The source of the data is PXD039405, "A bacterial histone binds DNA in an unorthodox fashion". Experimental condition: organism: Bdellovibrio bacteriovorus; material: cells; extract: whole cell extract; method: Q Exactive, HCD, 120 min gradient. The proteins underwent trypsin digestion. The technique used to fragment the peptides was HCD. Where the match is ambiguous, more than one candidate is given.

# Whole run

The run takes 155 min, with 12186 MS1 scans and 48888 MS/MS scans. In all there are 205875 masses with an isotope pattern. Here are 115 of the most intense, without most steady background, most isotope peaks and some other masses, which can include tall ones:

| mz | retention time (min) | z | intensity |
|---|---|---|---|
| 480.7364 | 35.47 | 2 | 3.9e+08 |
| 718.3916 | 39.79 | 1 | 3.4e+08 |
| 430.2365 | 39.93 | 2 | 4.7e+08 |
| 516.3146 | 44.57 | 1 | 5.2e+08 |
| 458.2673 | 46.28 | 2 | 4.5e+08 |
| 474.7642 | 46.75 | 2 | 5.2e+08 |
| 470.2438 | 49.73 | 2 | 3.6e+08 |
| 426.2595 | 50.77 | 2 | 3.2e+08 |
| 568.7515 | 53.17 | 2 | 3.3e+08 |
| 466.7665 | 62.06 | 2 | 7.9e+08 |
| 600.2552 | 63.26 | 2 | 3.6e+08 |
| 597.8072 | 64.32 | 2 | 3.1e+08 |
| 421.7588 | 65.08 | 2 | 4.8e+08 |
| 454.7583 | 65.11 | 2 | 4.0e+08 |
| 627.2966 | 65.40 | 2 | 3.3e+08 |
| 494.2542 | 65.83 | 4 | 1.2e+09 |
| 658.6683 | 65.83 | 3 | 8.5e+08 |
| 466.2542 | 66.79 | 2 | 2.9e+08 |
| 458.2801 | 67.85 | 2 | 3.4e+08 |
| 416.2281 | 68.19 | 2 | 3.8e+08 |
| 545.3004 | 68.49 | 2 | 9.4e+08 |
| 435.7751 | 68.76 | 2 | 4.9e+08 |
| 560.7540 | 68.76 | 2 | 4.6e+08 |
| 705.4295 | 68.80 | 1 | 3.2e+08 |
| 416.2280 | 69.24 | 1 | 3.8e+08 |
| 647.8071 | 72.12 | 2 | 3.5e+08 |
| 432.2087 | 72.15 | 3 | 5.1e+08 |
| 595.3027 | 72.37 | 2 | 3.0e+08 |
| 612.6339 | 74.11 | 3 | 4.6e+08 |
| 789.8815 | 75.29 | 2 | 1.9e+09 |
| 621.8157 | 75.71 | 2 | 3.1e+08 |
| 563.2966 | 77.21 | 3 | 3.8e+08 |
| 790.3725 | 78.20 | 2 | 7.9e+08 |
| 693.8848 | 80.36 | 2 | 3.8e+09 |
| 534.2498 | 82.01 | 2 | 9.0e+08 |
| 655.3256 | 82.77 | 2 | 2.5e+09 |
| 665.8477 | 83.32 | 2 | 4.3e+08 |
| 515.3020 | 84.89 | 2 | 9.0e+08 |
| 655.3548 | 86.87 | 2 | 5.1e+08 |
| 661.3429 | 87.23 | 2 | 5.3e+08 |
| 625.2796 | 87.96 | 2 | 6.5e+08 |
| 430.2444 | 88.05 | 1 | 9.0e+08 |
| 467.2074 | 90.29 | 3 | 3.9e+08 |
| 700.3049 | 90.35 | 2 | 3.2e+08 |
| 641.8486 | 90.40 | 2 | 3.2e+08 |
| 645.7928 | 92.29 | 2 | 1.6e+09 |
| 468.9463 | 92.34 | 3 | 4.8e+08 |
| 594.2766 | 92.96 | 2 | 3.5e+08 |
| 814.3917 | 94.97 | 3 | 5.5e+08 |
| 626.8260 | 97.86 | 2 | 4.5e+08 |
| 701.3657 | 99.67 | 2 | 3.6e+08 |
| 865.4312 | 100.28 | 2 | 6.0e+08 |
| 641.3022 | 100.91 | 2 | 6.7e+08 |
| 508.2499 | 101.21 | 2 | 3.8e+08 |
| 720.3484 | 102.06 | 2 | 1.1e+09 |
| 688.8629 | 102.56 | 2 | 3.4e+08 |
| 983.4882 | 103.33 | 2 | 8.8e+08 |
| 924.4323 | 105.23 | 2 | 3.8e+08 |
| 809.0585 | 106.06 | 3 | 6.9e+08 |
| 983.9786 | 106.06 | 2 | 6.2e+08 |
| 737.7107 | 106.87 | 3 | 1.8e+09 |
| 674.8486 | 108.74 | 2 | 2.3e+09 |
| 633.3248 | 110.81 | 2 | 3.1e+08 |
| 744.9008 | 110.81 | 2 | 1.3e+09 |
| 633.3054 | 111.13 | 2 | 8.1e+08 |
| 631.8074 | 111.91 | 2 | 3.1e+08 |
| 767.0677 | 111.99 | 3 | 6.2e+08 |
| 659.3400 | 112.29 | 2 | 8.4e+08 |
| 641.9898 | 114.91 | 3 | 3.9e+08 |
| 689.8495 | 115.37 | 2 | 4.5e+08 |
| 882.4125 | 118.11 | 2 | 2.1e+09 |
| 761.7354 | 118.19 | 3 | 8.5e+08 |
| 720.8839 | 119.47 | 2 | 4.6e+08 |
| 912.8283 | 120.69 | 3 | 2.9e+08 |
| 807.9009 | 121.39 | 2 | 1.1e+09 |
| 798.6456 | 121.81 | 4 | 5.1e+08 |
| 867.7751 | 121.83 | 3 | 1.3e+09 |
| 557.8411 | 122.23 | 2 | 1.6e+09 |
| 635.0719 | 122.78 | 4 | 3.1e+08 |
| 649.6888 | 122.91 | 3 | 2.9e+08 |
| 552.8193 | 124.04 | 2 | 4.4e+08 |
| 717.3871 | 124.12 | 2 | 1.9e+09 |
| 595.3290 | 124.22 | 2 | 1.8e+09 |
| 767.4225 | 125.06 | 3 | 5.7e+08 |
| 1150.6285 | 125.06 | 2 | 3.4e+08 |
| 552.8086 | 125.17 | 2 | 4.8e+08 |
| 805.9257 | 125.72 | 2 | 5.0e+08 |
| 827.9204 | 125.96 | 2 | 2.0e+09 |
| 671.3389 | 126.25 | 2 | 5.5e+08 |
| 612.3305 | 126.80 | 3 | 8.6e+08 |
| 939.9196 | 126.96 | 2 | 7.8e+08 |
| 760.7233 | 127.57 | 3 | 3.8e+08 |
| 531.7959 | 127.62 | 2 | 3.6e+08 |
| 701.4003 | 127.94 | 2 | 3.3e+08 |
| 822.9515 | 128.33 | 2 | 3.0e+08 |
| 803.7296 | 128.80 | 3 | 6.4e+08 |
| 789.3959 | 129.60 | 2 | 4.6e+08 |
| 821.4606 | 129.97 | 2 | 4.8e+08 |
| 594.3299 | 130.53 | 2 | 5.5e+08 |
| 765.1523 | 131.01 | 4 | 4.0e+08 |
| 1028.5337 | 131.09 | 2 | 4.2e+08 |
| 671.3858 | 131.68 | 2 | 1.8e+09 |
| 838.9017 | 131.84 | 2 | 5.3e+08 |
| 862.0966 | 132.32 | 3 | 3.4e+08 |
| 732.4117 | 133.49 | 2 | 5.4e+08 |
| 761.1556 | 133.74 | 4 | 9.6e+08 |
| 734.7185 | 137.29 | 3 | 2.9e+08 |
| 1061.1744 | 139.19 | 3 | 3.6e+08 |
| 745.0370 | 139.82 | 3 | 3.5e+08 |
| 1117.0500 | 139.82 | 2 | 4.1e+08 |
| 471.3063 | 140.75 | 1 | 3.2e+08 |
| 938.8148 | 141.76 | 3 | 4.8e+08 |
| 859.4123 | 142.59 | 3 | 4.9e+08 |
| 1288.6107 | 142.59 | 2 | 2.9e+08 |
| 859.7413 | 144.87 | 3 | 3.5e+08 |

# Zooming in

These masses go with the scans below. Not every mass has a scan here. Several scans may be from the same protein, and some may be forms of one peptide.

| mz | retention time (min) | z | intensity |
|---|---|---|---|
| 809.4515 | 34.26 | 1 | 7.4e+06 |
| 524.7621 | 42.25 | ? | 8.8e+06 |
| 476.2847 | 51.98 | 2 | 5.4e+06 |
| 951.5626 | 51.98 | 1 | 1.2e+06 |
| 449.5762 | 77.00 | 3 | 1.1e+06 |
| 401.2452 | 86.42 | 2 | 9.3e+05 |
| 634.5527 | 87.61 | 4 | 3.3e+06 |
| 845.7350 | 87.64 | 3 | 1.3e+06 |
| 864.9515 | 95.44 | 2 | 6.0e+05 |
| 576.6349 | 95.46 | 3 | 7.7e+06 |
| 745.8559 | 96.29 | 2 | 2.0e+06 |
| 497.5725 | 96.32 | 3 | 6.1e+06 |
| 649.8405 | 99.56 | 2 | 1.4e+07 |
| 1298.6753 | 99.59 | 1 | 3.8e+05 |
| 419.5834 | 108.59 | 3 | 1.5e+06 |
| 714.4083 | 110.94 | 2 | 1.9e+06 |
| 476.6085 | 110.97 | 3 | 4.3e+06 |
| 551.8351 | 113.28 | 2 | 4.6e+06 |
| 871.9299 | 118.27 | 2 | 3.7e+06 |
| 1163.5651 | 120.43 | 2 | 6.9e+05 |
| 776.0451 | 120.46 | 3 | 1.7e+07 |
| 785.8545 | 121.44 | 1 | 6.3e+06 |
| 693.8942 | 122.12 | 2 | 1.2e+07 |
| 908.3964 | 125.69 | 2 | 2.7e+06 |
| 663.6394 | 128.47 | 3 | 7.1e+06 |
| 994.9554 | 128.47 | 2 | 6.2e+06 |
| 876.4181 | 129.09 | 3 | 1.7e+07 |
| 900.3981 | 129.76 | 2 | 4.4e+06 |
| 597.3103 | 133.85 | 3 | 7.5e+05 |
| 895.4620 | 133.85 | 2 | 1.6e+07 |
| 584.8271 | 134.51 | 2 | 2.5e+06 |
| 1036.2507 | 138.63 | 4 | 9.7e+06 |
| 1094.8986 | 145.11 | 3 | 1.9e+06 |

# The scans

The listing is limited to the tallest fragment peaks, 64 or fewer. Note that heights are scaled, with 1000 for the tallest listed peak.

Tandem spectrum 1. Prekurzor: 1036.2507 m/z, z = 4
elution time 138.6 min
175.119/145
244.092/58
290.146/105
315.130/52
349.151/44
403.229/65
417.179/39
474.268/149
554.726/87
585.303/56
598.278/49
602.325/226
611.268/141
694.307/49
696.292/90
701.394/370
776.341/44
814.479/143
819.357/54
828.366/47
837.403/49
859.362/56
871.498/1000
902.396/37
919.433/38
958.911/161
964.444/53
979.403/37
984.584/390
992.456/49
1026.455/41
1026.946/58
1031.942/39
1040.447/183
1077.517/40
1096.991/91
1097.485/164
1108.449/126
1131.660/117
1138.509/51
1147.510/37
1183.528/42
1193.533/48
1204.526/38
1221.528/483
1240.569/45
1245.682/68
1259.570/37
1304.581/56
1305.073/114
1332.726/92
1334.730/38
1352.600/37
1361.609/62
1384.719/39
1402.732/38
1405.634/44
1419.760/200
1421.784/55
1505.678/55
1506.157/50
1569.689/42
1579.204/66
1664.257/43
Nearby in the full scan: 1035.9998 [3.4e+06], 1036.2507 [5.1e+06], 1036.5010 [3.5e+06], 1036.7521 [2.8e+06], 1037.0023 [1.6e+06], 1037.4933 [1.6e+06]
Matched peaks: 175.12: y1 +R; 290.15: y2 +D; 403.23: y3 +I; 474.27: y4 +A; 602.33: y5 +Q; 701.39: y6 +V; 814.48: y7 +I; 871.50: y8 +G; 984.58: y9 +I; 1131.66: y10 +F; 1332.73: y12 +SN; 1419.76: y13 +S; 979.40: b8; 1108.45: b9 +E; 554.73: b9++; 1221.53: b10 +I; 611.27: b10++; 828.37: b14++; 958.91: b16++ +FN; 1040.45: b17++ +Y; 1096.99: b18++ +L; 1147.51: b19++ +T; 1304.58: b22++ +ADQ; 585.30: y5-NH3; 1402.73: y13-NH3; 694.31: b12-H2O++; 819.36: b14-H2O++; 1138.51: b19-H2O++; 1352.60: b23-NH3++; 1569.69: b27-H2O++; 1193.53: a10; 244.09: internal-DQ; 315.13: internal-ADQ; 349.15: internal-SFN; 1097.49: b18++ isotope; 1305.07: b22++ isotope
What it could be:
  DNPYSHHQEIPSYSFNYLTADQLSSNFIGIVQAIDR as its M+2 isotope - 80%
  DNPYSHHQEIPSYSFNYLTADQ(deam)LSSNFIGIVQAIDR as its M+1 isotope - 15%

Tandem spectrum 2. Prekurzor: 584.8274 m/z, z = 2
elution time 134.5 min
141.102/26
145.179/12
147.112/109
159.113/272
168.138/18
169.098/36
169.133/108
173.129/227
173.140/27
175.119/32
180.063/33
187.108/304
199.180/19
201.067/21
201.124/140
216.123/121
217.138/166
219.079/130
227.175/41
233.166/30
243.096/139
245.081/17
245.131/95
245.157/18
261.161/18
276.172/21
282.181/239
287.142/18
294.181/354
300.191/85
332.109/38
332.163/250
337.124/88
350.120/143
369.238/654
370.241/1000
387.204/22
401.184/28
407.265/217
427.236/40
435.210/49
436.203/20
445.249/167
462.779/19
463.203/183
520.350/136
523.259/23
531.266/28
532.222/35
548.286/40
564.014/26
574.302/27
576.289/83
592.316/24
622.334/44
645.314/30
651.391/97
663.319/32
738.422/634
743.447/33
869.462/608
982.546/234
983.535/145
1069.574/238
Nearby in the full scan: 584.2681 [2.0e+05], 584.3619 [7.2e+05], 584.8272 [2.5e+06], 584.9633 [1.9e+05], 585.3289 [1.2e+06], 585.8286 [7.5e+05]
Matched peaks: 147.11: y1 +K; 294.18: y2 +F; 407.27: y3 +L; 520.35: y4 +L; 651.39: y5 +M; 738.42: y6 +S; 869.46: y7 +M; 982.55: y8 +I; 1069.57: y9 +S; 187.11: b2 +VS; 300.19: b3 +I; 276.17: y2-H2O; 169.10: b2-H2O; 282.18: b3-H2O; 159.11: a2; 173.13: internal-SI-CO; 199.18: internal-LL-CO; 201.07: internal-MS-H2O; 201.12: internal-SI; 217.14: internal-IM-CO; 219.08: internal-MS; 227.18: internal-LL; 233.17: internal-LF-CO; 245.13: internal-IM; 261.16: internal-LF; 332.11: internal-MSM-H2O; 332.16: internal-SIM; 350.12: internal-MSM; 445.25: internal-SMLL; 463.20: internal-IMSM
What it could be:
  VSIMSMLLFK - 99%

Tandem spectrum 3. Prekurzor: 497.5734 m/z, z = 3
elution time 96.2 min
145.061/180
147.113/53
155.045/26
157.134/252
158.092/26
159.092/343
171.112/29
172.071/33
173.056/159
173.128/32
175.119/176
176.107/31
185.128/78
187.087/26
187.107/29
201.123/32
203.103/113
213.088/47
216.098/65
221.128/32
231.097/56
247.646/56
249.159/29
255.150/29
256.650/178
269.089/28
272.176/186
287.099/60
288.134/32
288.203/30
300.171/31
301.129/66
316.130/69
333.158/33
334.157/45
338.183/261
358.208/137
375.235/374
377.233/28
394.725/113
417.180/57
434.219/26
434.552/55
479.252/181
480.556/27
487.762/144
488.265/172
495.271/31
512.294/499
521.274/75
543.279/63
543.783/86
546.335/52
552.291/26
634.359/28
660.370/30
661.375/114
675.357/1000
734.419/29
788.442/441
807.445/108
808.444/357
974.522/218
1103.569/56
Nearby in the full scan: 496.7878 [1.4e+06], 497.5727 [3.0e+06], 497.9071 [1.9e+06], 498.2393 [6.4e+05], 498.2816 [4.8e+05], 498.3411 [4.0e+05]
Matched peaks: 175.12: y1 +R; 288.20: y2 +L; 375.24: y3 +S; 512.29: y4 +H; 256.65: y4++; 675.36: y5 +Y; 338.18: y5++; 788.44: y6 +I; 394.73: y6++; 974.52: y7 +W; 487.76: y7++; 1103.57: y8 +E; 173.06: b2 +DG; 287.10: b3 +N; 158.09: y1-NH3; 358.21: y3-NH3; 495.27: y4-NH3; 247.65: y4-H2O++; 479.25: y7-NH3++; 543.28: y8-H2O++; 155.05: b2-H2O; 269.09: b3-H2O; 145.06: a2; 172.07: internal-GN; 173.13: internal-SL-CO; 201.12: internal-SL; 203.10: internal-TE-CO; 213.09: internal-TE-H2O; 216.10: internal-NT; 231.10: internal-TE; 272.18: internal-WI-CO; 288.13: internal-EW-CO; 300.17: internal-WI; 301.13: internal-YH; 316.13: internal-EW; 417.18: internal-TEW; 159.09: immonium W; 488.27: y7++ isotope
What it could be:
  DGNTEWIYHSLR - 99%

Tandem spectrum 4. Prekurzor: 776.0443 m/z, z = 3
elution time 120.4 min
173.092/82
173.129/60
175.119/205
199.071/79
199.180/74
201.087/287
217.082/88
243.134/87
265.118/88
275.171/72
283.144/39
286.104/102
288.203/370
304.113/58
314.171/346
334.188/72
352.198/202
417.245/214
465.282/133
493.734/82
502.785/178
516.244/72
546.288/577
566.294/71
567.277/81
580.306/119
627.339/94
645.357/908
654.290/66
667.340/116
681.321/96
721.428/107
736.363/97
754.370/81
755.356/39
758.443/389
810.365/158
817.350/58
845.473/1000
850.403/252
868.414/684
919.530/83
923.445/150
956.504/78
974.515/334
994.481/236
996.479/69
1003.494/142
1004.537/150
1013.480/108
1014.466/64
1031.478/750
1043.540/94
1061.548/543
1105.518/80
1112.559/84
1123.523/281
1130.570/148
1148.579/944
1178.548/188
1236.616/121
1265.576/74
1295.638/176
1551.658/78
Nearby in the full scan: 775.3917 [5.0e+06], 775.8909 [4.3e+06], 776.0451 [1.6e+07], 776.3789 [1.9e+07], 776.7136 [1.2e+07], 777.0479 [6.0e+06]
Matched peaks: 175.12: y1 +R; 288.20: y2 +L; 417.25: y3 +E; 546.29: y4 +E; 645.36: y5 +V; 758.44: y6 +L; 845.47: y7 +S; 974.52: y8 +E; 1061.55: y9 +S; 1148.58: y10 +S; 1295.64: y11 +F; 352.20: b3 +ITH; 465.28: b4 +I; 580.31: b5 +D; 667.34: b6 +S; 754.37: b7 +S; 868.41: b8 +N; 1031.48: b9 +Y; 516.24: b9++; 1178.55: b10 +F; 1265.58: b11 +S; 956.50: y8-H2O; 1043.54: y9-H2O; 1130.57: y10-H2O; 334.19: b3-H2O; 736.36: b7-H2O; 850.40: b8-H2O; 1551.66: b14-NH3; 199.07: internal-SE-H2O; 217.08: internal-SE; 243.13: internal-EL; 286.10: internal-SSE-H2O; 304.11: internal-SSE
What it could be:
  ITHIDSSNYFSSESLVEELR - 99%

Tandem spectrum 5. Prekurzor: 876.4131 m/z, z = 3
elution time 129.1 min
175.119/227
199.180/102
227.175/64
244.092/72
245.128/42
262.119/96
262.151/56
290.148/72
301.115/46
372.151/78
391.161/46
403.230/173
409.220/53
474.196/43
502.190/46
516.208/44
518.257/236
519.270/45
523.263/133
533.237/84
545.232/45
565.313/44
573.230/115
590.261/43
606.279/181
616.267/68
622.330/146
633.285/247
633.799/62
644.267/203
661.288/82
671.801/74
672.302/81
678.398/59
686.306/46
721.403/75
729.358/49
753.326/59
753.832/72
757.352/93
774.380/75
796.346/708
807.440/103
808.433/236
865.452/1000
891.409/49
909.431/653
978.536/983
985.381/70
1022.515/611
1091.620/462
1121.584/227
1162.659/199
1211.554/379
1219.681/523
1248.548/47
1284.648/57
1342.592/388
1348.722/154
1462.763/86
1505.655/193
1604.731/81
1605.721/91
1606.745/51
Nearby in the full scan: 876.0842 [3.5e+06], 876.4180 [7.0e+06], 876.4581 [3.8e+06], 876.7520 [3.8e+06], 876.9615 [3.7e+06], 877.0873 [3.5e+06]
Matched peaks: 175.12: y1 +R; 290.15: y2 +D; 403.23: y3 +L; 518.26: y4 +D; 633.29: y5 +D; 796.35: y6 +Y; 909.43: y7 +I; 1022.52: y8 +I; 1121.58: y9 +V; 1284.65: y10 +Y; 227.18: b2 +LL; 565.31: b5 +SNH; 678.40: b6 +L; 807.44: b7 +E; 1211.55: b11; 606.28: b11++; 1342.59: b12 +M; 671.80: b12++; 1505.66: b13 +Y; 753.33: b13++; 1604.73: b14 +V; 757.35: y12-NH3++; 199.18: a2; 672.30: b12++ isotope; 753.83: b13++ isotope; 1605.72: b14 isotope
What it could be:
  LLSNHLESSDDMYVIIYDDLDR as its M+1 isotope - 99%

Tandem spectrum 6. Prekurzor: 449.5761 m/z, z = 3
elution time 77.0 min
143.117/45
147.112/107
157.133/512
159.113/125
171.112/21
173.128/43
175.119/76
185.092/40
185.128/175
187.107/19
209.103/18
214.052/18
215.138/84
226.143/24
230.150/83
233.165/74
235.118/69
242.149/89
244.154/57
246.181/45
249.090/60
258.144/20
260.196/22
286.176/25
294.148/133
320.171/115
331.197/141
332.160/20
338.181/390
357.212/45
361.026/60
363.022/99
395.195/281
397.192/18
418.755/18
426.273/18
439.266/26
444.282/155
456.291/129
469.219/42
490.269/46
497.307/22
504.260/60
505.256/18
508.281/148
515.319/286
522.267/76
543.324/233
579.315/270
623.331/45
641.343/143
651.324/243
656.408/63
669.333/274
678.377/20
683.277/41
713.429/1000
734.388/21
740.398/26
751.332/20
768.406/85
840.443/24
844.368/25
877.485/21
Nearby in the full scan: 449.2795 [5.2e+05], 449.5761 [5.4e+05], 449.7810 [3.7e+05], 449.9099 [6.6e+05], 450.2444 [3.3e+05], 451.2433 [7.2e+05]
Matched peaks: 147.11: y1 +K; 294.15: y2 +M(ox); 395.20: y3 +T; 508.28: y4 +L; 579.32: y5 +A; 678.38: y6 +V; 338.18: b3 +SLH; 522.27: b5 +PS; 669.33: b6 +F; 768.41: b7 +V; 230.15: y2-CH4SO; 331.20: y3-CH4SO; 444.28: y4-CH4SO; 490.27: y4-H2O; 515.32: y5-CH4SO; 320.17: b3-H2O; 504.26: b5-H2O; 651.32: b6-H2O; 173.13: a2; 641.34: a6; 286.18: internal-ALT; 332.16: internal-PSF; 469.22: internal-HPSF
What it could be:
  SLHPSFVALTM(ox)K - 99%

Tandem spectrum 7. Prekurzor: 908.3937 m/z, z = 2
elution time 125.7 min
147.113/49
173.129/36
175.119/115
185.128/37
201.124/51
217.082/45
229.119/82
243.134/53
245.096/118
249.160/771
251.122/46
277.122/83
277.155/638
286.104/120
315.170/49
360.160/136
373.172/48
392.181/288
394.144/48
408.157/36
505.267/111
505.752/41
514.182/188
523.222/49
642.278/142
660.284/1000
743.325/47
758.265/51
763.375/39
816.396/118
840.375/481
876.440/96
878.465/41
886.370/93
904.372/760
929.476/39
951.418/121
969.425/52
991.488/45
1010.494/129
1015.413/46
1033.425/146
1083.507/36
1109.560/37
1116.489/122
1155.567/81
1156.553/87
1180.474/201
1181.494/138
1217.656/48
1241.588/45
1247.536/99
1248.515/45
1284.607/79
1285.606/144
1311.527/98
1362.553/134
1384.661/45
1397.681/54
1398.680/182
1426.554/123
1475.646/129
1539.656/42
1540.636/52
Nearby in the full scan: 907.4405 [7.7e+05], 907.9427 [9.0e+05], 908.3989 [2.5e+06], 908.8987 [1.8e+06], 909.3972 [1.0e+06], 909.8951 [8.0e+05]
Matched peaks: 147.11: y1 +K; 660.28: y6; 904.37: y8 +PM(ox); 1033.43: y9 +E; 1180.47: y10 +F; 1311.53: y11 +M; 1426.55: y12 +D; 277.16: b2 +IY; 505.27: b4 +LD; 373.17: y3-H2O; 642.28: y6-H2O; 743.33: y7-CH4SO; 840.38: y8-CH4SO; 886.37: y8-H2O; 1015.41: y9-H2O; 1116.49: y10-CH4SO; 1362.55: y12-CH4SO; 1475.65: y13-CH4SO; 249.16: a2; 201.12: internal-LD-CO; 229.12: internal-LD; 245.10: internal-PM(ox); 360.16: internal-LDM; 392.18: internal-YLD; 394.14: internal-DMF; 408.16: internal-MFE; 514.18: internal-PGDED; 523.22: internal-YLDM
What it could be:
  IYLDMFEPM(ox)PGDEDK - 99%

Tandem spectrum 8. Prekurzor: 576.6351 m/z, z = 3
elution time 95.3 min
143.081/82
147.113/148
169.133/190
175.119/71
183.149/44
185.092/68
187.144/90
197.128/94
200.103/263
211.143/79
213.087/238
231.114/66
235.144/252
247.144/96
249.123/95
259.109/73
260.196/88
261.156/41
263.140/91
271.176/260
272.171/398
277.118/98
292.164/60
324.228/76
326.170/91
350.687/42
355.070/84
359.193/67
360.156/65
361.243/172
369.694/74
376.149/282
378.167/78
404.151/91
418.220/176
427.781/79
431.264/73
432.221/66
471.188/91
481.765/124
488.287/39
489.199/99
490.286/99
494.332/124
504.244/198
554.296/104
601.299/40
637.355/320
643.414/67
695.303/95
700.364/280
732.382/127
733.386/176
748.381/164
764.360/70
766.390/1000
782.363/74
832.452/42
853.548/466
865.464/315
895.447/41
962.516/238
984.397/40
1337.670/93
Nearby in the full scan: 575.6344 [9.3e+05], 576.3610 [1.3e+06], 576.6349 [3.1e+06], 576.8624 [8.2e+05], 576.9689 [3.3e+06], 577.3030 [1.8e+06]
Matched peaks: 147.11: y1 +K; 260.20: y2 +I; 361.24: y3 +T; 490.29: y4 +E; 637.36: y5 +F; 865.46: y7 +VE; 481.77: y8++ +P; 1337.67: y11 +PDY; 733.39: y12++ +K; 263.14: b2 +VY; 488.29: b4 +KP; 766.39: b6 +DY; 432.22: b7++ +P; 962.52: b8 +V; 554.30: y9-H2O++; 748.38: b6-H2O; 235.14: a2; 326.17: internal-PVE; 360.16: internal-FET-H2O; 376.15: internal-PDY; 378.17: internal-FET; 504.24: internal-YKPD
What it could be:
  VYKPDYPVEFETIK - 99%
Likely co-fragmented peptide: AAGVPIIVAVNK, charge 2, m/z 576.36; its peaks: 143.08: b2; 200.10: b3; 261.16: y2; 431.26: y4; 643.41: y6; 853.55: y8

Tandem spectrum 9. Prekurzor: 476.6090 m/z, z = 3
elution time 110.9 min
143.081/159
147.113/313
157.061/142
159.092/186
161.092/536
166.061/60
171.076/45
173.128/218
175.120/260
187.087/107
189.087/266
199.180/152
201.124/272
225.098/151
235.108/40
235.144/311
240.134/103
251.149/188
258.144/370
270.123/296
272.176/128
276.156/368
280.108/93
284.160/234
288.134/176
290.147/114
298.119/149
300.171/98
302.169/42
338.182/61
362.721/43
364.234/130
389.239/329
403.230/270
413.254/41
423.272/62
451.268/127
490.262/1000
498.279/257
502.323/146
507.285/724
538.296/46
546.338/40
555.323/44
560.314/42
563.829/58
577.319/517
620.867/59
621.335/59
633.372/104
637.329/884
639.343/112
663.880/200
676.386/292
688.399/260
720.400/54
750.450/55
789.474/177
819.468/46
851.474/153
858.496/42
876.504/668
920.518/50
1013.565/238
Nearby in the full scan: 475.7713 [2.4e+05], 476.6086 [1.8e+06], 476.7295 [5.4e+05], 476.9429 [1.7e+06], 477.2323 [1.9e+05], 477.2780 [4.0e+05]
Matched peaks: 147.11: y1 +K; 276.16: y2 +E; 389.24: y3 +L; 577.32: y5 +ST; 676.39: y6 +V; 789.47: y7 +L; 876.50: y8 +S; 1013.57: y9 +H; 507.29: y9++; 563.83: y10++ +I; 663.88: y12++ +SL; 189.09: b2 +TS; 302.17: b3 +L; 639.34: b6 +IHS; 258.14: y2-H2O; 858.50: y8-H2O; 498.28: y9-H2O++; 171.08: b2-H2O; 284.16: b3-H2O; 621.34: b6-H2O; 920.52: b9-H2O; 161.09: a2; 173.13: internal-SL-CO; 201.12: internal-SL; 225.10: internal-HS; 251.15: internal-IH; 338.18: internal-IHS; 364.23: internal-LIH; 451.27: internal-SLIH
What it could be:
  TSLIHSLVSTLEK - 99%

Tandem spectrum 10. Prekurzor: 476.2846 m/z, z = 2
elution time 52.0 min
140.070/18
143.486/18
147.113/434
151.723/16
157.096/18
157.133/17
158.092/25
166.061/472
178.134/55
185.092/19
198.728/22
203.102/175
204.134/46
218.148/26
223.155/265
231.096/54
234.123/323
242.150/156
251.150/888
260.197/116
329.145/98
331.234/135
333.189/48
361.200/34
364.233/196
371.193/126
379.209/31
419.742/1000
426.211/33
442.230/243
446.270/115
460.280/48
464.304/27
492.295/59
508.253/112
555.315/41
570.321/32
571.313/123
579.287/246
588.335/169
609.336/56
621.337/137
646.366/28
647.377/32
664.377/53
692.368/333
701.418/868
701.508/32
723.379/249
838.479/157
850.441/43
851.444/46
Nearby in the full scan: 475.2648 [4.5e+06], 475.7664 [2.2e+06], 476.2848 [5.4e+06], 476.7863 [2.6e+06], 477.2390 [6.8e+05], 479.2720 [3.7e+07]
Matched peaks: 147.11: y1 +K; 260.20: y2 +I; 331.23: y3 +A; 460.28: y4 +E; 588.34: y5 +Q; 701.42: y6 +L; 838.48: y7 +H; 419.74: y7++; 251.15: b2 +IH; 364.23: b3 +L; 492.30: b4 +Q; 621.34: b5 +E; 692.37: b6 +A; 570.32: y5-H2O; 571.31: y5-NH3; 223.16: a2; 664.38: a6; 242.15: internal-LQ; 329.15: internal-QEA; 371.19: internal-LQE; 379.21: internal-HLQ; 442.23: internal-LQEA; 508.25: internal-HLQE
What it could be:
  IHLQEAIK - 99%

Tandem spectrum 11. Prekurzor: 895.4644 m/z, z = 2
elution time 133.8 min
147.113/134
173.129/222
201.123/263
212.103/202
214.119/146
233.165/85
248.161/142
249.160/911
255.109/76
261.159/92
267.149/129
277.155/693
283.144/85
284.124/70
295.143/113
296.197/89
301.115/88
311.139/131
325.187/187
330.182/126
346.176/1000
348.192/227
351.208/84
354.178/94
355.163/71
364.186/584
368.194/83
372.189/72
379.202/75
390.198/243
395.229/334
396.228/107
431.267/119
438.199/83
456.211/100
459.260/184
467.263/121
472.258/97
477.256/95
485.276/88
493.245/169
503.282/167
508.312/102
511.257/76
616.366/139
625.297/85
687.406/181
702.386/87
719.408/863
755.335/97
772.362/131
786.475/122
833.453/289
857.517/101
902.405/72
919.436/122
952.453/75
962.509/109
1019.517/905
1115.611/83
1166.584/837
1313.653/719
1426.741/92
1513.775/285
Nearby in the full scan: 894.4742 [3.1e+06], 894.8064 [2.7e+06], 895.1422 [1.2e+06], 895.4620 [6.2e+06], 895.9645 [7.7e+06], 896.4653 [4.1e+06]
Matched peaks: 147.11: y1 +K; 248.16: y2 +T; 395.23: y3 +F; 508.31: y4 +I; 719.41: y6 +PN; 833.45: y7 +N; 1019.52: y9 +GE; 1166.58: y10 +F; 1313.65: y11 +F; 1426.74: y12 +I; 1513.78: y13 +S; 277.16: b2 +YL; 364.19: b3 +S; 702.39: y6-NH3; 346.18: b3-H2O; 459.26: b4-H2O; 249.16: a2; 173.13: internal-LS-CO; 201.12: internal-LS; 212.10: internal-NP; 233.17: internal-IF-CO; 261.16: internal-IF; 267.15: internal-FF-CO; 295.14: internal-FF; 301.12: internal-GEN; 325.19: internal-PNI; 330.18: internal-SIF-H2O; 348.19: internal-SIF; 472.26: internal-PNIF
What it could be:
  YLSIFFGENPNIFTK - 99%

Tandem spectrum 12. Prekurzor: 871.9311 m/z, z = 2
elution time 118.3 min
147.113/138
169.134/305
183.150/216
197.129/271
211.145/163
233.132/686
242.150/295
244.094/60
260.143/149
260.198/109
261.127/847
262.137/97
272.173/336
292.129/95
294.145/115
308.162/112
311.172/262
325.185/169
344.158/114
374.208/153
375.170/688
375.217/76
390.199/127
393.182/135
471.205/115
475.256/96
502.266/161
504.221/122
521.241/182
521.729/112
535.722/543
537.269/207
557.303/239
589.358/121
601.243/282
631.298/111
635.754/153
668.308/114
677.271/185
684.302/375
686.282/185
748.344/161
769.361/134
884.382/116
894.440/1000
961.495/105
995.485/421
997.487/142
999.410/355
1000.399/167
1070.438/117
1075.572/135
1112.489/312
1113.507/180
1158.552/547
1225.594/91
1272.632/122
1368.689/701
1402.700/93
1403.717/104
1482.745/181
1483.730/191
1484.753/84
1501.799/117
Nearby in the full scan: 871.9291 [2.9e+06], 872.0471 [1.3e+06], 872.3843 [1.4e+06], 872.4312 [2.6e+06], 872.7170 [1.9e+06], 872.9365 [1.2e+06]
Matched peaks: 147.11: y1 +K; 262.14: y2 +D; 393.18: y3 +M; 521.24: y4 +Q; 684.30: y5 +Y; 894.44: y7 +PI; 995.49: y8 +T; 1158.55: y9 +Y; 1368.69: y11 +PI; 1482.75: y12 +N; 261.13: b2 +M(ox)I; 375.17: b3 +N; 197.13: b2-CH4SO; 311.17: b3-CH4SO; 233.13: a2; 183.15: internal-PI-CO; 211.15: internal-PI; 292.13: internal-YQ; 325.19: internal-INP; 374.21: internal-PIY; 475.26: internal-PIYT; 502.27: internal-PIYQ
What it could be:
  M(ox)INPIYTPIYQMDK - 99%

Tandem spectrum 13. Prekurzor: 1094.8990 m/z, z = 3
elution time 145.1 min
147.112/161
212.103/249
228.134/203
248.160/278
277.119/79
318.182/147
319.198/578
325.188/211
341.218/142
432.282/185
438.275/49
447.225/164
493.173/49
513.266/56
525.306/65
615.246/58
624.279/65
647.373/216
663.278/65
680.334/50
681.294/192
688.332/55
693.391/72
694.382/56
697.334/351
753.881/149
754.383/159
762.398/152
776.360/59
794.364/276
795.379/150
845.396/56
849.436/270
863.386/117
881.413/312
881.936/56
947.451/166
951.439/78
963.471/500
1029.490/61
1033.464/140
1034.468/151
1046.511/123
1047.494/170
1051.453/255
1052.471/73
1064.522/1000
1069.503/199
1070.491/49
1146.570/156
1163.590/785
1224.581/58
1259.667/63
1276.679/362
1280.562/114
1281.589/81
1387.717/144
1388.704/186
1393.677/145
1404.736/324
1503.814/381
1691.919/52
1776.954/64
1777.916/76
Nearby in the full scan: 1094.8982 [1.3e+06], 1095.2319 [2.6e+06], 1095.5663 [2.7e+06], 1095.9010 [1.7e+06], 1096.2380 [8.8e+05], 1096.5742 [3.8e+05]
Matched peaks: 147.11: y1 +K; 248.16: y2 +T; 319.20: y3 +A; 432.28: y4 +I; 647.37: y6 +SQ; 762.40: y7 +D; 849.44: y8 +S; 963.47: y9 +N; 1064.52: y10 +T; 1163.59: y11 +V; 1276.68: y12 +L; 1404.74: y13 +Q; 1503.81: y14 +V; 1776.95: y17 +SSV; 318.18: b3 +AVF; 447.23: b4 +E; 681.29: b6 +SM(ox); 794.36: b7 +L; 881.41: b8 +S; 1069.50: b10 +ST; 1393.68: b13 +PNI; 1046.51: y10-H2O; 1047.49: y10-NH3; 1146.57: y11-NH3; 1259.67: y12-NH3; 1387.72: y13-NH3; 663.28: b6-H2O; 776.36: b7-H2O; 863.39: b8-H2O; 212.10: internal-PN; 228.13: internal-NI; 277.12: internal-FE; 325.19: internal-PNI; 341.22: internal-NIL; 438.28: internal-PNIL; 525.31: internal-PNILS
What it could be:
  AVFESM(ox)LSSTPNILSSVVQLVTNSDSQIATK - 99%

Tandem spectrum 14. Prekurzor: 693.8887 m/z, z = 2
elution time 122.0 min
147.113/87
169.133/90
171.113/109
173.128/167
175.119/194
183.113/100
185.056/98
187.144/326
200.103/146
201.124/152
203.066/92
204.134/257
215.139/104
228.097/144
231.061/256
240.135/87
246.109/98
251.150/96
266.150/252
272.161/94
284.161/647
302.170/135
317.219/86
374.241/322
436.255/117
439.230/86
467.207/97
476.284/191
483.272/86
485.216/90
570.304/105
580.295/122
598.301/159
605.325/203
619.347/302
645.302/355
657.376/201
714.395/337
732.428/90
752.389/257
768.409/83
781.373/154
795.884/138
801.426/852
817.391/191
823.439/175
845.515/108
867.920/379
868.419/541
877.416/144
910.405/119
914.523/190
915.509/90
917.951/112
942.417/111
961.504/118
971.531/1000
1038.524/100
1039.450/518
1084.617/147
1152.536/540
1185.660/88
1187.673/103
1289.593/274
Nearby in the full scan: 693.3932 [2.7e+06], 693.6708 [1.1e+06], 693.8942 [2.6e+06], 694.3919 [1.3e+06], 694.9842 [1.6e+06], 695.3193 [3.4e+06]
Matched peaks: 147.11: y1 +K; 204.13: y2 +G; 317.22: y3 +I; 374.24: y4 +G; 657.38: y6 +PW; 714.40: y7 +G; 801.43: y8 +S; 971.53: y10 +GI; 1084.62: y11 +I; 1185.66: y12 +T; 201.12: b2 +LS; 302.17: b3 +T; 183.11: b2-H2O; 284.16: b3-H2O; 173.13: a2; 272.16: internal-TIG
What it could be:
  LSTIGISGPWGIGK as its M+1 isotope - 90%

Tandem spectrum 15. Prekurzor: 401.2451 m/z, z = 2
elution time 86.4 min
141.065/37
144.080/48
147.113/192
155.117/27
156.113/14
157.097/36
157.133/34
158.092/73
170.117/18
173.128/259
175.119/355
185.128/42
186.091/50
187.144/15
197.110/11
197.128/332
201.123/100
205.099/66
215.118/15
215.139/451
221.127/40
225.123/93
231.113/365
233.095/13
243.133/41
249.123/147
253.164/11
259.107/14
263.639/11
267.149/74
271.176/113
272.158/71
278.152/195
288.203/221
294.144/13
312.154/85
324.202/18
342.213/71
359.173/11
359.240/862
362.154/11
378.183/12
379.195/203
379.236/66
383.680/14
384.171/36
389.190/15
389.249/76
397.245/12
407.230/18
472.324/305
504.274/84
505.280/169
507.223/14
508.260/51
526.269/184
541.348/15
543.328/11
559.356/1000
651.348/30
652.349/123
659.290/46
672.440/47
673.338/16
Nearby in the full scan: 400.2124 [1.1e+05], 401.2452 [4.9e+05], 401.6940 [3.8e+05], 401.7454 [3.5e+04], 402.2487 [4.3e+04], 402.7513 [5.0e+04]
Matched peaks: 175.12: y1 +R; 288.20: y2 +L; 359.24: y3 +A; 472.32: y4 +L; 559.36: y5 +S; 672.44: y6 +L; 243.13: b2 +EL; 158.09: y1-NH3; 271.18: y2-NH3; 342.21: y3-NH3; 541.35: y5-H2O; 225.12: b2-H2O; 312.15: b3-H2O; 215.14: a2; 157.13: internal-LA-CO; 173.13: internal-LS-CO; 185.13: internal-LA; 201.12: internal-LS; 272.16: internal-SLA
What it could be:
  ELSLALR - 99%

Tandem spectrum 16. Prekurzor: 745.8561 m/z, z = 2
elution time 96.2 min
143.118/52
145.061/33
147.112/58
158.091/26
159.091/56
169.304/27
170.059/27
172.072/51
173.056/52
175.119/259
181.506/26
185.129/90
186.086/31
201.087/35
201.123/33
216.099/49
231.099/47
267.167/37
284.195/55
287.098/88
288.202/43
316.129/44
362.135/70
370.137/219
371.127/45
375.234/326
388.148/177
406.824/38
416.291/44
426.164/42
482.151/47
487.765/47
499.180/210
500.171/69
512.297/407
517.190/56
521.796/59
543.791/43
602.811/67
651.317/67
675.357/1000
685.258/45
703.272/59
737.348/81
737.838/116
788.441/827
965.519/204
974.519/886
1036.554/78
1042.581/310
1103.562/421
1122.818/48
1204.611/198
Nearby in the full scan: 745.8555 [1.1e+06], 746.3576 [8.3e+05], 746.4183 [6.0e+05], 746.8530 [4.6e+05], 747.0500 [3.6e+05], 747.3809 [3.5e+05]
The same neutral mass as scan 3, at another charge and at about the same time. The peaks in common include that scan's y2, y3, y4, y5, y6, y7, y7++ and y8.
Matched peaks: 175.12: y1 +R; 288.20: y2 +L; 375.23: y3 +S; 512.30: y4 +H; 675.36: y5 +Y; 788.44: y6 +I; 974.52: y7 +W; 487.77: y7++; 1103.56: y8 +E; 1204.61: y9 +T; 602.81: y9++; 173.06: b2 +DG; 287.10: b3 +N; 388.15: b4 +T; 517.19: b5 +E; 703.27: b6 +W; 158.09: y1-NH3; 651.32: y10-NH3++; 370.14: b4-H2O; 499.18: b5-H2O; 685.26: b6-H2O; 145.06: a2; 737.35: p-NH3++; 172.07: internal-GN; 201.12: internal-SL; 216.10: internal-NT; 231.10: internal-TE; 316.13: internal-EW; 159.09: immonium W
What it could be:
  DGNTEWIYHSLR - 99%

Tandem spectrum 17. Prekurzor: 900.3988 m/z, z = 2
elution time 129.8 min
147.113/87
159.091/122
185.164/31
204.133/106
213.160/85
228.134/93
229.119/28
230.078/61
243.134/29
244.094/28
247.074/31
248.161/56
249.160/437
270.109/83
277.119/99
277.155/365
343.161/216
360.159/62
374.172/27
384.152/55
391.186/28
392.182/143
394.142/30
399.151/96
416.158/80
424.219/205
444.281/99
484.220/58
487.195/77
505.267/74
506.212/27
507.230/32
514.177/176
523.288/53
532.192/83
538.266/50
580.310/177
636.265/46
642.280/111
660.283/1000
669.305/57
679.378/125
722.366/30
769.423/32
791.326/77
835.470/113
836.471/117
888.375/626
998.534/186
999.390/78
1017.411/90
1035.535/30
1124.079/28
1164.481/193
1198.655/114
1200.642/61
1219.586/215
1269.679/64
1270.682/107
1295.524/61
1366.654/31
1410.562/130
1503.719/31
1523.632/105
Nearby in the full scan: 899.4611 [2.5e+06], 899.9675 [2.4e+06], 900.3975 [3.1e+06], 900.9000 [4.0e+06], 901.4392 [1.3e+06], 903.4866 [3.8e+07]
Relative to scan 7, the neutral mass is about 15.99 Da lighter. Shared peaks include that scan's b2, b4, y1 and y6. Shifted by that mass: scan 7's y8 to 888.38, y10 to 1164.48, y11 to 1295.52, y12 to 1410.56.
Matched peaks: 147.11: y1 +K; 391.19: y3 +ED; 506.21: y4 +D; 660.28: y6 +PG; 791.33: y7 +M; 888.38: y8 +P; 1017.41: y9 +E; 1164.48: y10 +F; 1295.52: y11 +M; 1410.56: y12 +D; 1523.63: y13 +L; 277.16: b2 +IY; 505.27: b4 +LD; 642.28: y6-H2O; 999.39: y9-H2O; 249.16: a2; 229.12: internal-LD; 247.07: internal-DM; 270.11: internal-PGD; 277.12: internal-FE; 360.16: internal-LDM; 374.17: internal-FEP; 392.18: internal-YLD; 394.14: internal-DMF; 399.15: internal-PGDE; 507.23: internal-LDMF; 514.18: internal-PGDED
What it could be:
  IYLDMFEPMPGDEDK - 99%
Likely co-fragmented peptide: INDWASIYGVVGVGYGK, charge 2, m/z 899.46; its peaks: 204.13: y2; 228.13: b2; 343.16: b3; 424.22: y4; 523.29: y5; 580.31: y6; 679.38: y7; 835.47: y9; 998.53: y10; 1269.68: y13

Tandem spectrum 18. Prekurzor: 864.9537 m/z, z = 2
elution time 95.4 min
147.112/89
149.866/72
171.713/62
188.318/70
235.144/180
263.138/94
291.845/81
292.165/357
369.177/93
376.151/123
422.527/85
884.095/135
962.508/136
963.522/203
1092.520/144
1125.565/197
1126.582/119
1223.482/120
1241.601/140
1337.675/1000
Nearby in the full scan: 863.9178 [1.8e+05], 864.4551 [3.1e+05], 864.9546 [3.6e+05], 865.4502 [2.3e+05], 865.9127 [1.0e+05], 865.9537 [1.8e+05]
Matched peaks: 147.11: y1 +K; 1125.57: y9; 1337.68: y11 +PD; 263.14: b2 +VY; 962.51: b8; 235.14: a2; 292.17: internal-YK; 376.15: internal-PDY
What it could be:
  VYKPDYPVEFETIK as its M+1 isotope - 80%

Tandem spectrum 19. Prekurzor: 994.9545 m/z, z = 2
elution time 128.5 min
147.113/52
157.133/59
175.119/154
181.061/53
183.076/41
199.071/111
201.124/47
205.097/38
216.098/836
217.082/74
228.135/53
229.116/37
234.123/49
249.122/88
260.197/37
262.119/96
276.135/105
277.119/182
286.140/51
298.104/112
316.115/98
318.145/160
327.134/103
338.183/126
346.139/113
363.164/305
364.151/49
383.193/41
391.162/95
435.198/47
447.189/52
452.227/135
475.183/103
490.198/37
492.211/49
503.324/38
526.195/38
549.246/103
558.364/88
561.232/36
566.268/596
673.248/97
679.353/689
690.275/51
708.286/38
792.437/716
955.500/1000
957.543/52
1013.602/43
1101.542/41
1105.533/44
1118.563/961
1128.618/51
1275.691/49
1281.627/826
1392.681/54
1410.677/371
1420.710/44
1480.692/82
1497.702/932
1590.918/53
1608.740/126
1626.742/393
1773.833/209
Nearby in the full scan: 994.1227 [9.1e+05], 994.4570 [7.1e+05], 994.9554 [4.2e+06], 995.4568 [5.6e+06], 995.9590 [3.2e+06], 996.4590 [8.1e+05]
Matched peaks: 175.12: y1 +R; 338.18: y2 +Y; 452.23: y3 +N; 566.27: y4 +N; 679.35: y5 +L; 792.44: y6 +L; 955.50: y7 +Y; 1118.56: y8 +Y; 1281.63: y9 +Y; 1410.68: y10 +E; 1497.70: y11 +S; 1626.74: y12 +E; 216.10: b2 +TN; 363.16: b3 +F; 492.21: b4 +E; 708.29: b6 +SE; 435.20: y3-NH3; 549.25: y4-NH3; 1101.54: y8-NH3; 1608.74: y12-H2O; 199.07: b2-NH3; 346.14: b3-NH3; 475.18: b4-NH3; 561.23: b5-H2O; 690.28: b6-H2O; 217.08: internal-ES; 228.14: internal-LN; 234.12: internal-NF-CO; 249.12: internal-FE-CO; 262.12: internal-NF; 277.12: internal-FE; 327.13: internal-YY; 364.15: internal-FES; 391.16: internal-NFE; 490.20: internal-YYY
What it could be:
  TNFESEYYYLLNNYR - 99%

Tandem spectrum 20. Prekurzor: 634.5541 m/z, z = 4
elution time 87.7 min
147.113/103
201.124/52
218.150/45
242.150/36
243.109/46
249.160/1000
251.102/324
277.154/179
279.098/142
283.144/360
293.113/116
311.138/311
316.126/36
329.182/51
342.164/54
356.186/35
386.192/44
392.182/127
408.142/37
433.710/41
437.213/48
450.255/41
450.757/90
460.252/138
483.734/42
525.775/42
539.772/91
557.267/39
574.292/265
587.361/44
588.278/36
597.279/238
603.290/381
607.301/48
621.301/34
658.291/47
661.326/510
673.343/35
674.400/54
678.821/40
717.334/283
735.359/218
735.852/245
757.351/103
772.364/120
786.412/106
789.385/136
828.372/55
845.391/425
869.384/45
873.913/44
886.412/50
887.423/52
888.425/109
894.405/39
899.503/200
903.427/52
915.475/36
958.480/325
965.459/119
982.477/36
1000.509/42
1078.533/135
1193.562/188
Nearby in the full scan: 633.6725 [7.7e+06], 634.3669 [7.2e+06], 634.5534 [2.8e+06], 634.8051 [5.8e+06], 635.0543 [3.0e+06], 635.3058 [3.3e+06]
Matched peaks: 147.11: y1 +K; 218.15: y2 +A; 460.25: y4 +NQ; 574.29: y5 +N; 661.33: y6 +S; 789.39: y7 +Q; 903.43: y8 +N; 277.15: b2 +YI; 392.18: b3 +D; 621.30: b10++; 735.36: b12++ +LD; 873.91: b14++ +YN; 201.12: y2-NH3; 329.18: y3-NH3; 557.27: y5-NH3; 772.36: y7-NH3; 386.19: y7-H2O++; 886.41: y8-NH3; 982.48: y17-NH3++; 249.16: a2; 316.13: internal-SNN; 408.14: internal-DYE; 437.21: internal-HALD; 887.42: y8-NH3 isotope
What it could be:
  YIDYELHVHALDYNQSNNQAK - 99%

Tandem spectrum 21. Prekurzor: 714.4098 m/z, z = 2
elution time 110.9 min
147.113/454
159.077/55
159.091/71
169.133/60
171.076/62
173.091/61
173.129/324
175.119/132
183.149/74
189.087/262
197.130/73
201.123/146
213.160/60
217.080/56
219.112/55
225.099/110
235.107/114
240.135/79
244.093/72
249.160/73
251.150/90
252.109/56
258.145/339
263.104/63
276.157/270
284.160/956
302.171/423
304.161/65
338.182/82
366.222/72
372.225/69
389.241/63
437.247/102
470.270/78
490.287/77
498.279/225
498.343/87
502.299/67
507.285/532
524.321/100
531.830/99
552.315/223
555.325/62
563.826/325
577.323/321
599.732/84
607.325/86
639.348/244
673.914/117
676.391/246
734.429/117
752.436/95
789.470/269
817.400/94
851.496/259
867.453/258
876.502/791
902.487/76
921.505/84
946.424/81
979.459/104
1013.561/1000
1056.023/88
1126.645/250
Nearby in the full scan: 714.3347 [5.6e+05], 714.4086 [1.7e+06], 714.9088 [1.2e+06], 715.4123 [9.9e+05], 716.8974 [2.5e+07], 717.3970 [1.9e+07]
The same neutral mass as scan 9, in a different charge state and at about the same time. The peaks in common include that scan's y3, y5, y6, y7, y8, y9, y9++ and y10++.
Matched peaks: 147.11: y1 +K; 276.16: y2 +E; 389.24: y3 +L; 490.29: y4 +T; 577.32: y5 +S; 676.39: y6 +V; 789.47: y7 +L; 876.50: y8 +S; 1013.56: y9 +H; 507.29: y9++; 1126.65: y10 +I; 563.83: y10++; 189.09: b2 +TS; 302.17: b3 +L; 552.32: b5 +IH; 639.35: b6 +S; 752.44: b7 +L; 851.50: b8 +V; 258.15: y2-H2O; 498.28: y9-H2O++; 171.08: b2-H2O; 284.16: b3-H2O; 734.43: b7-H2O; 524.32: a5; 173.13: internal-SL-CO; 201.12: internal-SL; 213.16: internal-LV; 225.10: internal-HS; 251.15: internal-IH; 338.18: internal-IHS
What it could be:
  TSLIHSLVSTLEK - 99%

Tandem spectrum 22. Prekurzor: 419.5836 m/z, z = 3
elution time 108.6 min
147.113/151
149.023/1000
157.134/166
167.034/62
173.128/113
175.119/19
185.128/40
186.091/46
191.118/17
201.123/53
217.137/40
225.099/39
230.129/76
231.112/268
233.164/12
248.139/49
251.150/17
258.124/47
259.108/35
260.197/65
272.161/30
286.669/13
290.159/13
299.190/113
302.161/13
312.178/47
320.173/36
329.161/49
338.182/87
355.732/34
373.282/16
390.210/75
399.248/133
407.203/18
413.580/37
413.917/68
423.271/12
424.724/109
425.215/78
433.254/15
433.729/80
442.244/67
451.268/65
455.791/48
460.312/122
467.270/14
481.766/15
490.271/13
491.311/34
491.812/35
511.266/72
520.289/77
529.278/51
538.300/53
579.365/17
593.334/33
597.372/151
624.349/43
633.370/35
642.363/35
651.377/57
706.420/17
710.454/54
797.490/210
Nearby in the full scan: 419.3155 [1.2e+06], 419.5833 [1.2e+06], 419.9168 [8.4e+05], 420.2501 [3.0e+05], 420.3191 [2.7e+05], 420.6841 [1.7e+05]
Matched peaks: 147.11: y1 +K; 260.20: y2 +L; 373.28: y3 +L; 460.31: y4 +S; 597.37: y5 +H; 299.19: y5++; 710.45: y6 +L; 355.73: y6++; 797.49: y7 +S; 399.25: y7++; 455.79: y8++ +I; 491.31: y9++ +A; 579.37: y5-H2O; 258.12: b2-H2O; 259.11: b2-NH3; 329.16: b3-H2O; 442.24: b4-H2O; 529.28: b5-H2O; 642.36: b6-H2O; 390.21: b7-H2O++; 433.73: b8-H2O++; 490.27: b9-H2O++; 248.14: a2; 413.58: p-H2O+++; 272.16: internal-AIS; 320.17: internal-SLH-H2O; 338.18: internal-SLH; 425.22: internal-SLHS; 451.27: internal-ISLH; 491.81: y9++ isotope
What it could be:
  QFAISLHSLLK - 99%

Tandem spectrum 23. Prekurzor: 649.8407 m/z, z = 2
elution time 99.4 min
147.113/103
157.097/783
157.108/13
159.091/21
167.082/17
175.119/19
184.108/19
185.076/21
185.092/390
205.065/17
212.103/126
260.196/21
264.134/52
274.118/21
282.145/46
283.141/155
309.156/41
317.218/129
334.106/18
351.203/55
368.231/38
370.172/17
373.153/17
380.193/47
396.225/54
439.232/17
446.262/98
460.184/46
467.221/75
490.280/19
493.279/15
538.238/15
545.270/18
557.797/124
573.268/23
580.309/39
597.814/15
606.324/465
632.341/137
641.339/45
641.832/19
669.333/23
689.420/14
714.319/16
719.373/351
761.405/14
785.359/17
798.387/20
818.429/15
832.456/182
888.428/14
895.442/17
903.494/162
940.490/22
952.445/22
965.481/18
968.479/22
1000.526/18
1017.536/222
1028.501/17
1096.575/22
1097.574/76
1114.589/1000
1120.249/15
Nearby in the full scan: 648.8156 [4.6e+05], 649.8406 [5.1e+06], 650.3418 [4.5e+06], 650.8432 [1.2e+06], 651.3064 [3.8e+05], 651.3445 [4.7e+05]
Matched peaks: 147.11: y1 +K; 260.20: y2 +L; 317.22: y3 +G; 446.26: y4 +E; 632.34: y5 +W; 719.37: y6 +S; 832.46: y7 +I; 903.49: y8 +A; 1017.54: y9 +N; 1114.59: y10 +P; 557.80: y10++; 606.32: y11++ +P; 185.09: b2 +SP; 282.15: b3 +P; 467.22: b5 +NA; 580.31: b6 +I; 1096.58: y10-H2O; 597.81: y11-NH3++; 167.08: b2-H2O; 264.13: b3-H2O; 157.10: a2; 439.23: a5; 184.11: internal-PN-CO; 212.10: internal-PN; 274.12: internal-SW; 283.14: internal-PNA; 309.16: internal-PPN; 373.15: internal-WEG; 380.19: internal-PPNA; 396.23: internal-PNAI; 460.18: internal-SWEG; 493.28: internal-PPNAI; 669.33: internal-PNAISW; 159.09: immonium W
What it could be:
  SPPNAISWEGLK - 99%

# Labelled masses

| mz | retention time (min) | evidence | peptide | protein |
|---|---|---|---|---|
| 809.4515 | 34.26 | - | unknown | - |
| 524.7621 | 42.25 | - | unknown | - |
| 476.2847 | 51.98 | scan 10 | IHLQEAIK | KAP NTPase domain-containing protein (Q6MR98) |
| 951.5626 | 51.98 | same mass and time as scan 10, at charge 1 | IHLQEAIK | KAP NTPase domain-containing protein (Q6MR98) |
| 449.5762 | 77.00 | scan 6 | SLHPSFVALTM(ox)K | KAP NTPase domain-containing protein (Q6MR98) |
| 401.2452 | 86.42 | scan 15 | ELSLALR | KAP NTPase domain-containing protein (Q6MR98) |
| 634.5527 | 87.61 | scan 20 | YIDYELHVHALDYNQSNNQAK | KAP NTPase domain-containing protein (Q6MR98) |
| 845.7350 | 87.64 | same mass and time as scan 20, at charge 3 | YIDYELHVHALDYNQSNNQAK | KAP NTPase domain-containing protein (Q6MR98) |
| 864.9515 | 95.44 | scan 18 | VYKPDYPVEFETIK as its M+1 isotope (uncertain) | KAP NTPase domain-containing protein (Q6MR98), if the peptide is right |
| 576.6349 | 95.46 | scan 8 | VYKPDYPVEFETIK | KAP NTPase domain-containing protein (Q6MR98) |
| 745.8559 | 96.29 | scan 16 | DGNTEWIYHSLR | KAP NTPase domain-containing protein (Q6MR98) |
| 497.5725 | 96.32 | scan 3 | DGNTEWIYHSLR | KAP NTPase domain-containing protein (Q6MR98) |
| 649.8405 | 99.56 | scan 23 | SPPNAISWEGLK | KAP NTPase domain-containing protein (Q6MR98) |
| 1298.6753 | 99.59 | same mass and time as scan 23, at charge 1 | SPPNAISWEGLK | KAP NTPase domain-containing protein (Q6MR98) |
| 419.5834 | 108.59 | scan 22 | QFAISLHSLLK | KAP NTPase domain-containing protein (Q6MR98) |
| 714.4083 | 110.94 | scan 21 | TSLIHSLVSTLEK | KAP NTPase domain-containing protein (Q6MR98) |
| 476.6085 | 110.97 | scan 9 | TSLIHSLVSTLEK | KAP NTPase domain-containing protein (Q6MR98) |
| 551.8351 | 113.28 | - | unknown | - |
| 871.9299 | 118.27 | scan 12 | M(ox)INPIYTPIYQMDK | KAP NTPase domain-containing protein (Q6MR98) |
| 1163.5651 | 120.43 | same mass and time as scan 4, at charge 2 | ITHIDSSNYFSSESLVEELR | KAP NTPase domain-containing protein (Q6MR98) |
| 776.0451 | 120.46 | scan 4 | ITHIDSSNYFSSESLVEELR | KAP NTPase domain-containing protein (Q6MR98) |
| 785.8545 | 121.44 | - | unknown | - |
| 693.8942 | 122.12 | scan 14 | LSTIGISGPWGIGK as its M+1 isotope | KAP NTPase domain-containing protein (Q6MR98) |
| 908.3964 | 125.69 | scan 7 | IYLDMFEPM(ox)PGDEDK | KAP NTPase domain-containing protein (Q6MR98) |
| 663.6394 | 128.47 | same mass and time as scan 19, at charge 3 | TNFESEYYYLLNNYR | KAP NTPase domain-containing protein (Q6MR98) |
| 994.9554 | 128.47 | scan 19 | TNFESEYYYLLNNYR | KAP NTPase domain-containing protein (Q6MR98) |
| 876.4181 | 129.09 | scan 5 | LLSNHLESSDDMYVIIYDDLDR as its M+1 isotope | KAP NTPase domain-containing protein (Q6MR98) |
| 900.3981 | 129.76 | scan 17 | IYLDMFEPMPGDEDK | KAP NTPase domain-containing protein (Q6MR98) |
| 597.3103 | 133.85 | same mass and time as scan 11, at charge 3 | YLSIFFGENPNIFTK | KAP NTPase domain-containing protein (Q6MR98) |
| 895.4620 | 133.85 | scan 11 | YLSIFFGENPNIFTK | KAP NTPase domain-containing protein (Q6MR98) |
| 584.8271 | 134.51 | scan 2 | VSIMSMLLFK | KAP NTPase domain-containing protein (Q6MR98) |
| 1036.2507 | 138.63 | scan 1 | DNPYSHHQEIPSYSFNYLTADQLSSNFIGIVQAIDR as its M+2 isotope (uncertain) | KAP NTPase domain-containing protein (Q6MR98) |
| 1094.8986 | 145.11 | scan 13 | AVFESM(ox)LSSTPNILSSVVQLVTNSDSQIATK | KAP NTPase domain-containing protein (Q6MR98) |

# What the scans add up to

- Scans 1, 2, 3, 4, 5, 6, 7, 8, 9, 10, 11, 12, 13, 14, 15, 16, 17, 19, 20, 21, 22 and 23: 19 peptides of KAP NTPase domain-containing protein (Bd0194, Q6MR98). These scans cover residues 35-41, 167-193, 199-218, 221-266, 268-289, 340-360, 382-396, 400-410, 416-423, 434-448, 483-508, 516-563, 570-581, 612-621 and 623-636 of its 750 residues. Scan 18 may belong here too.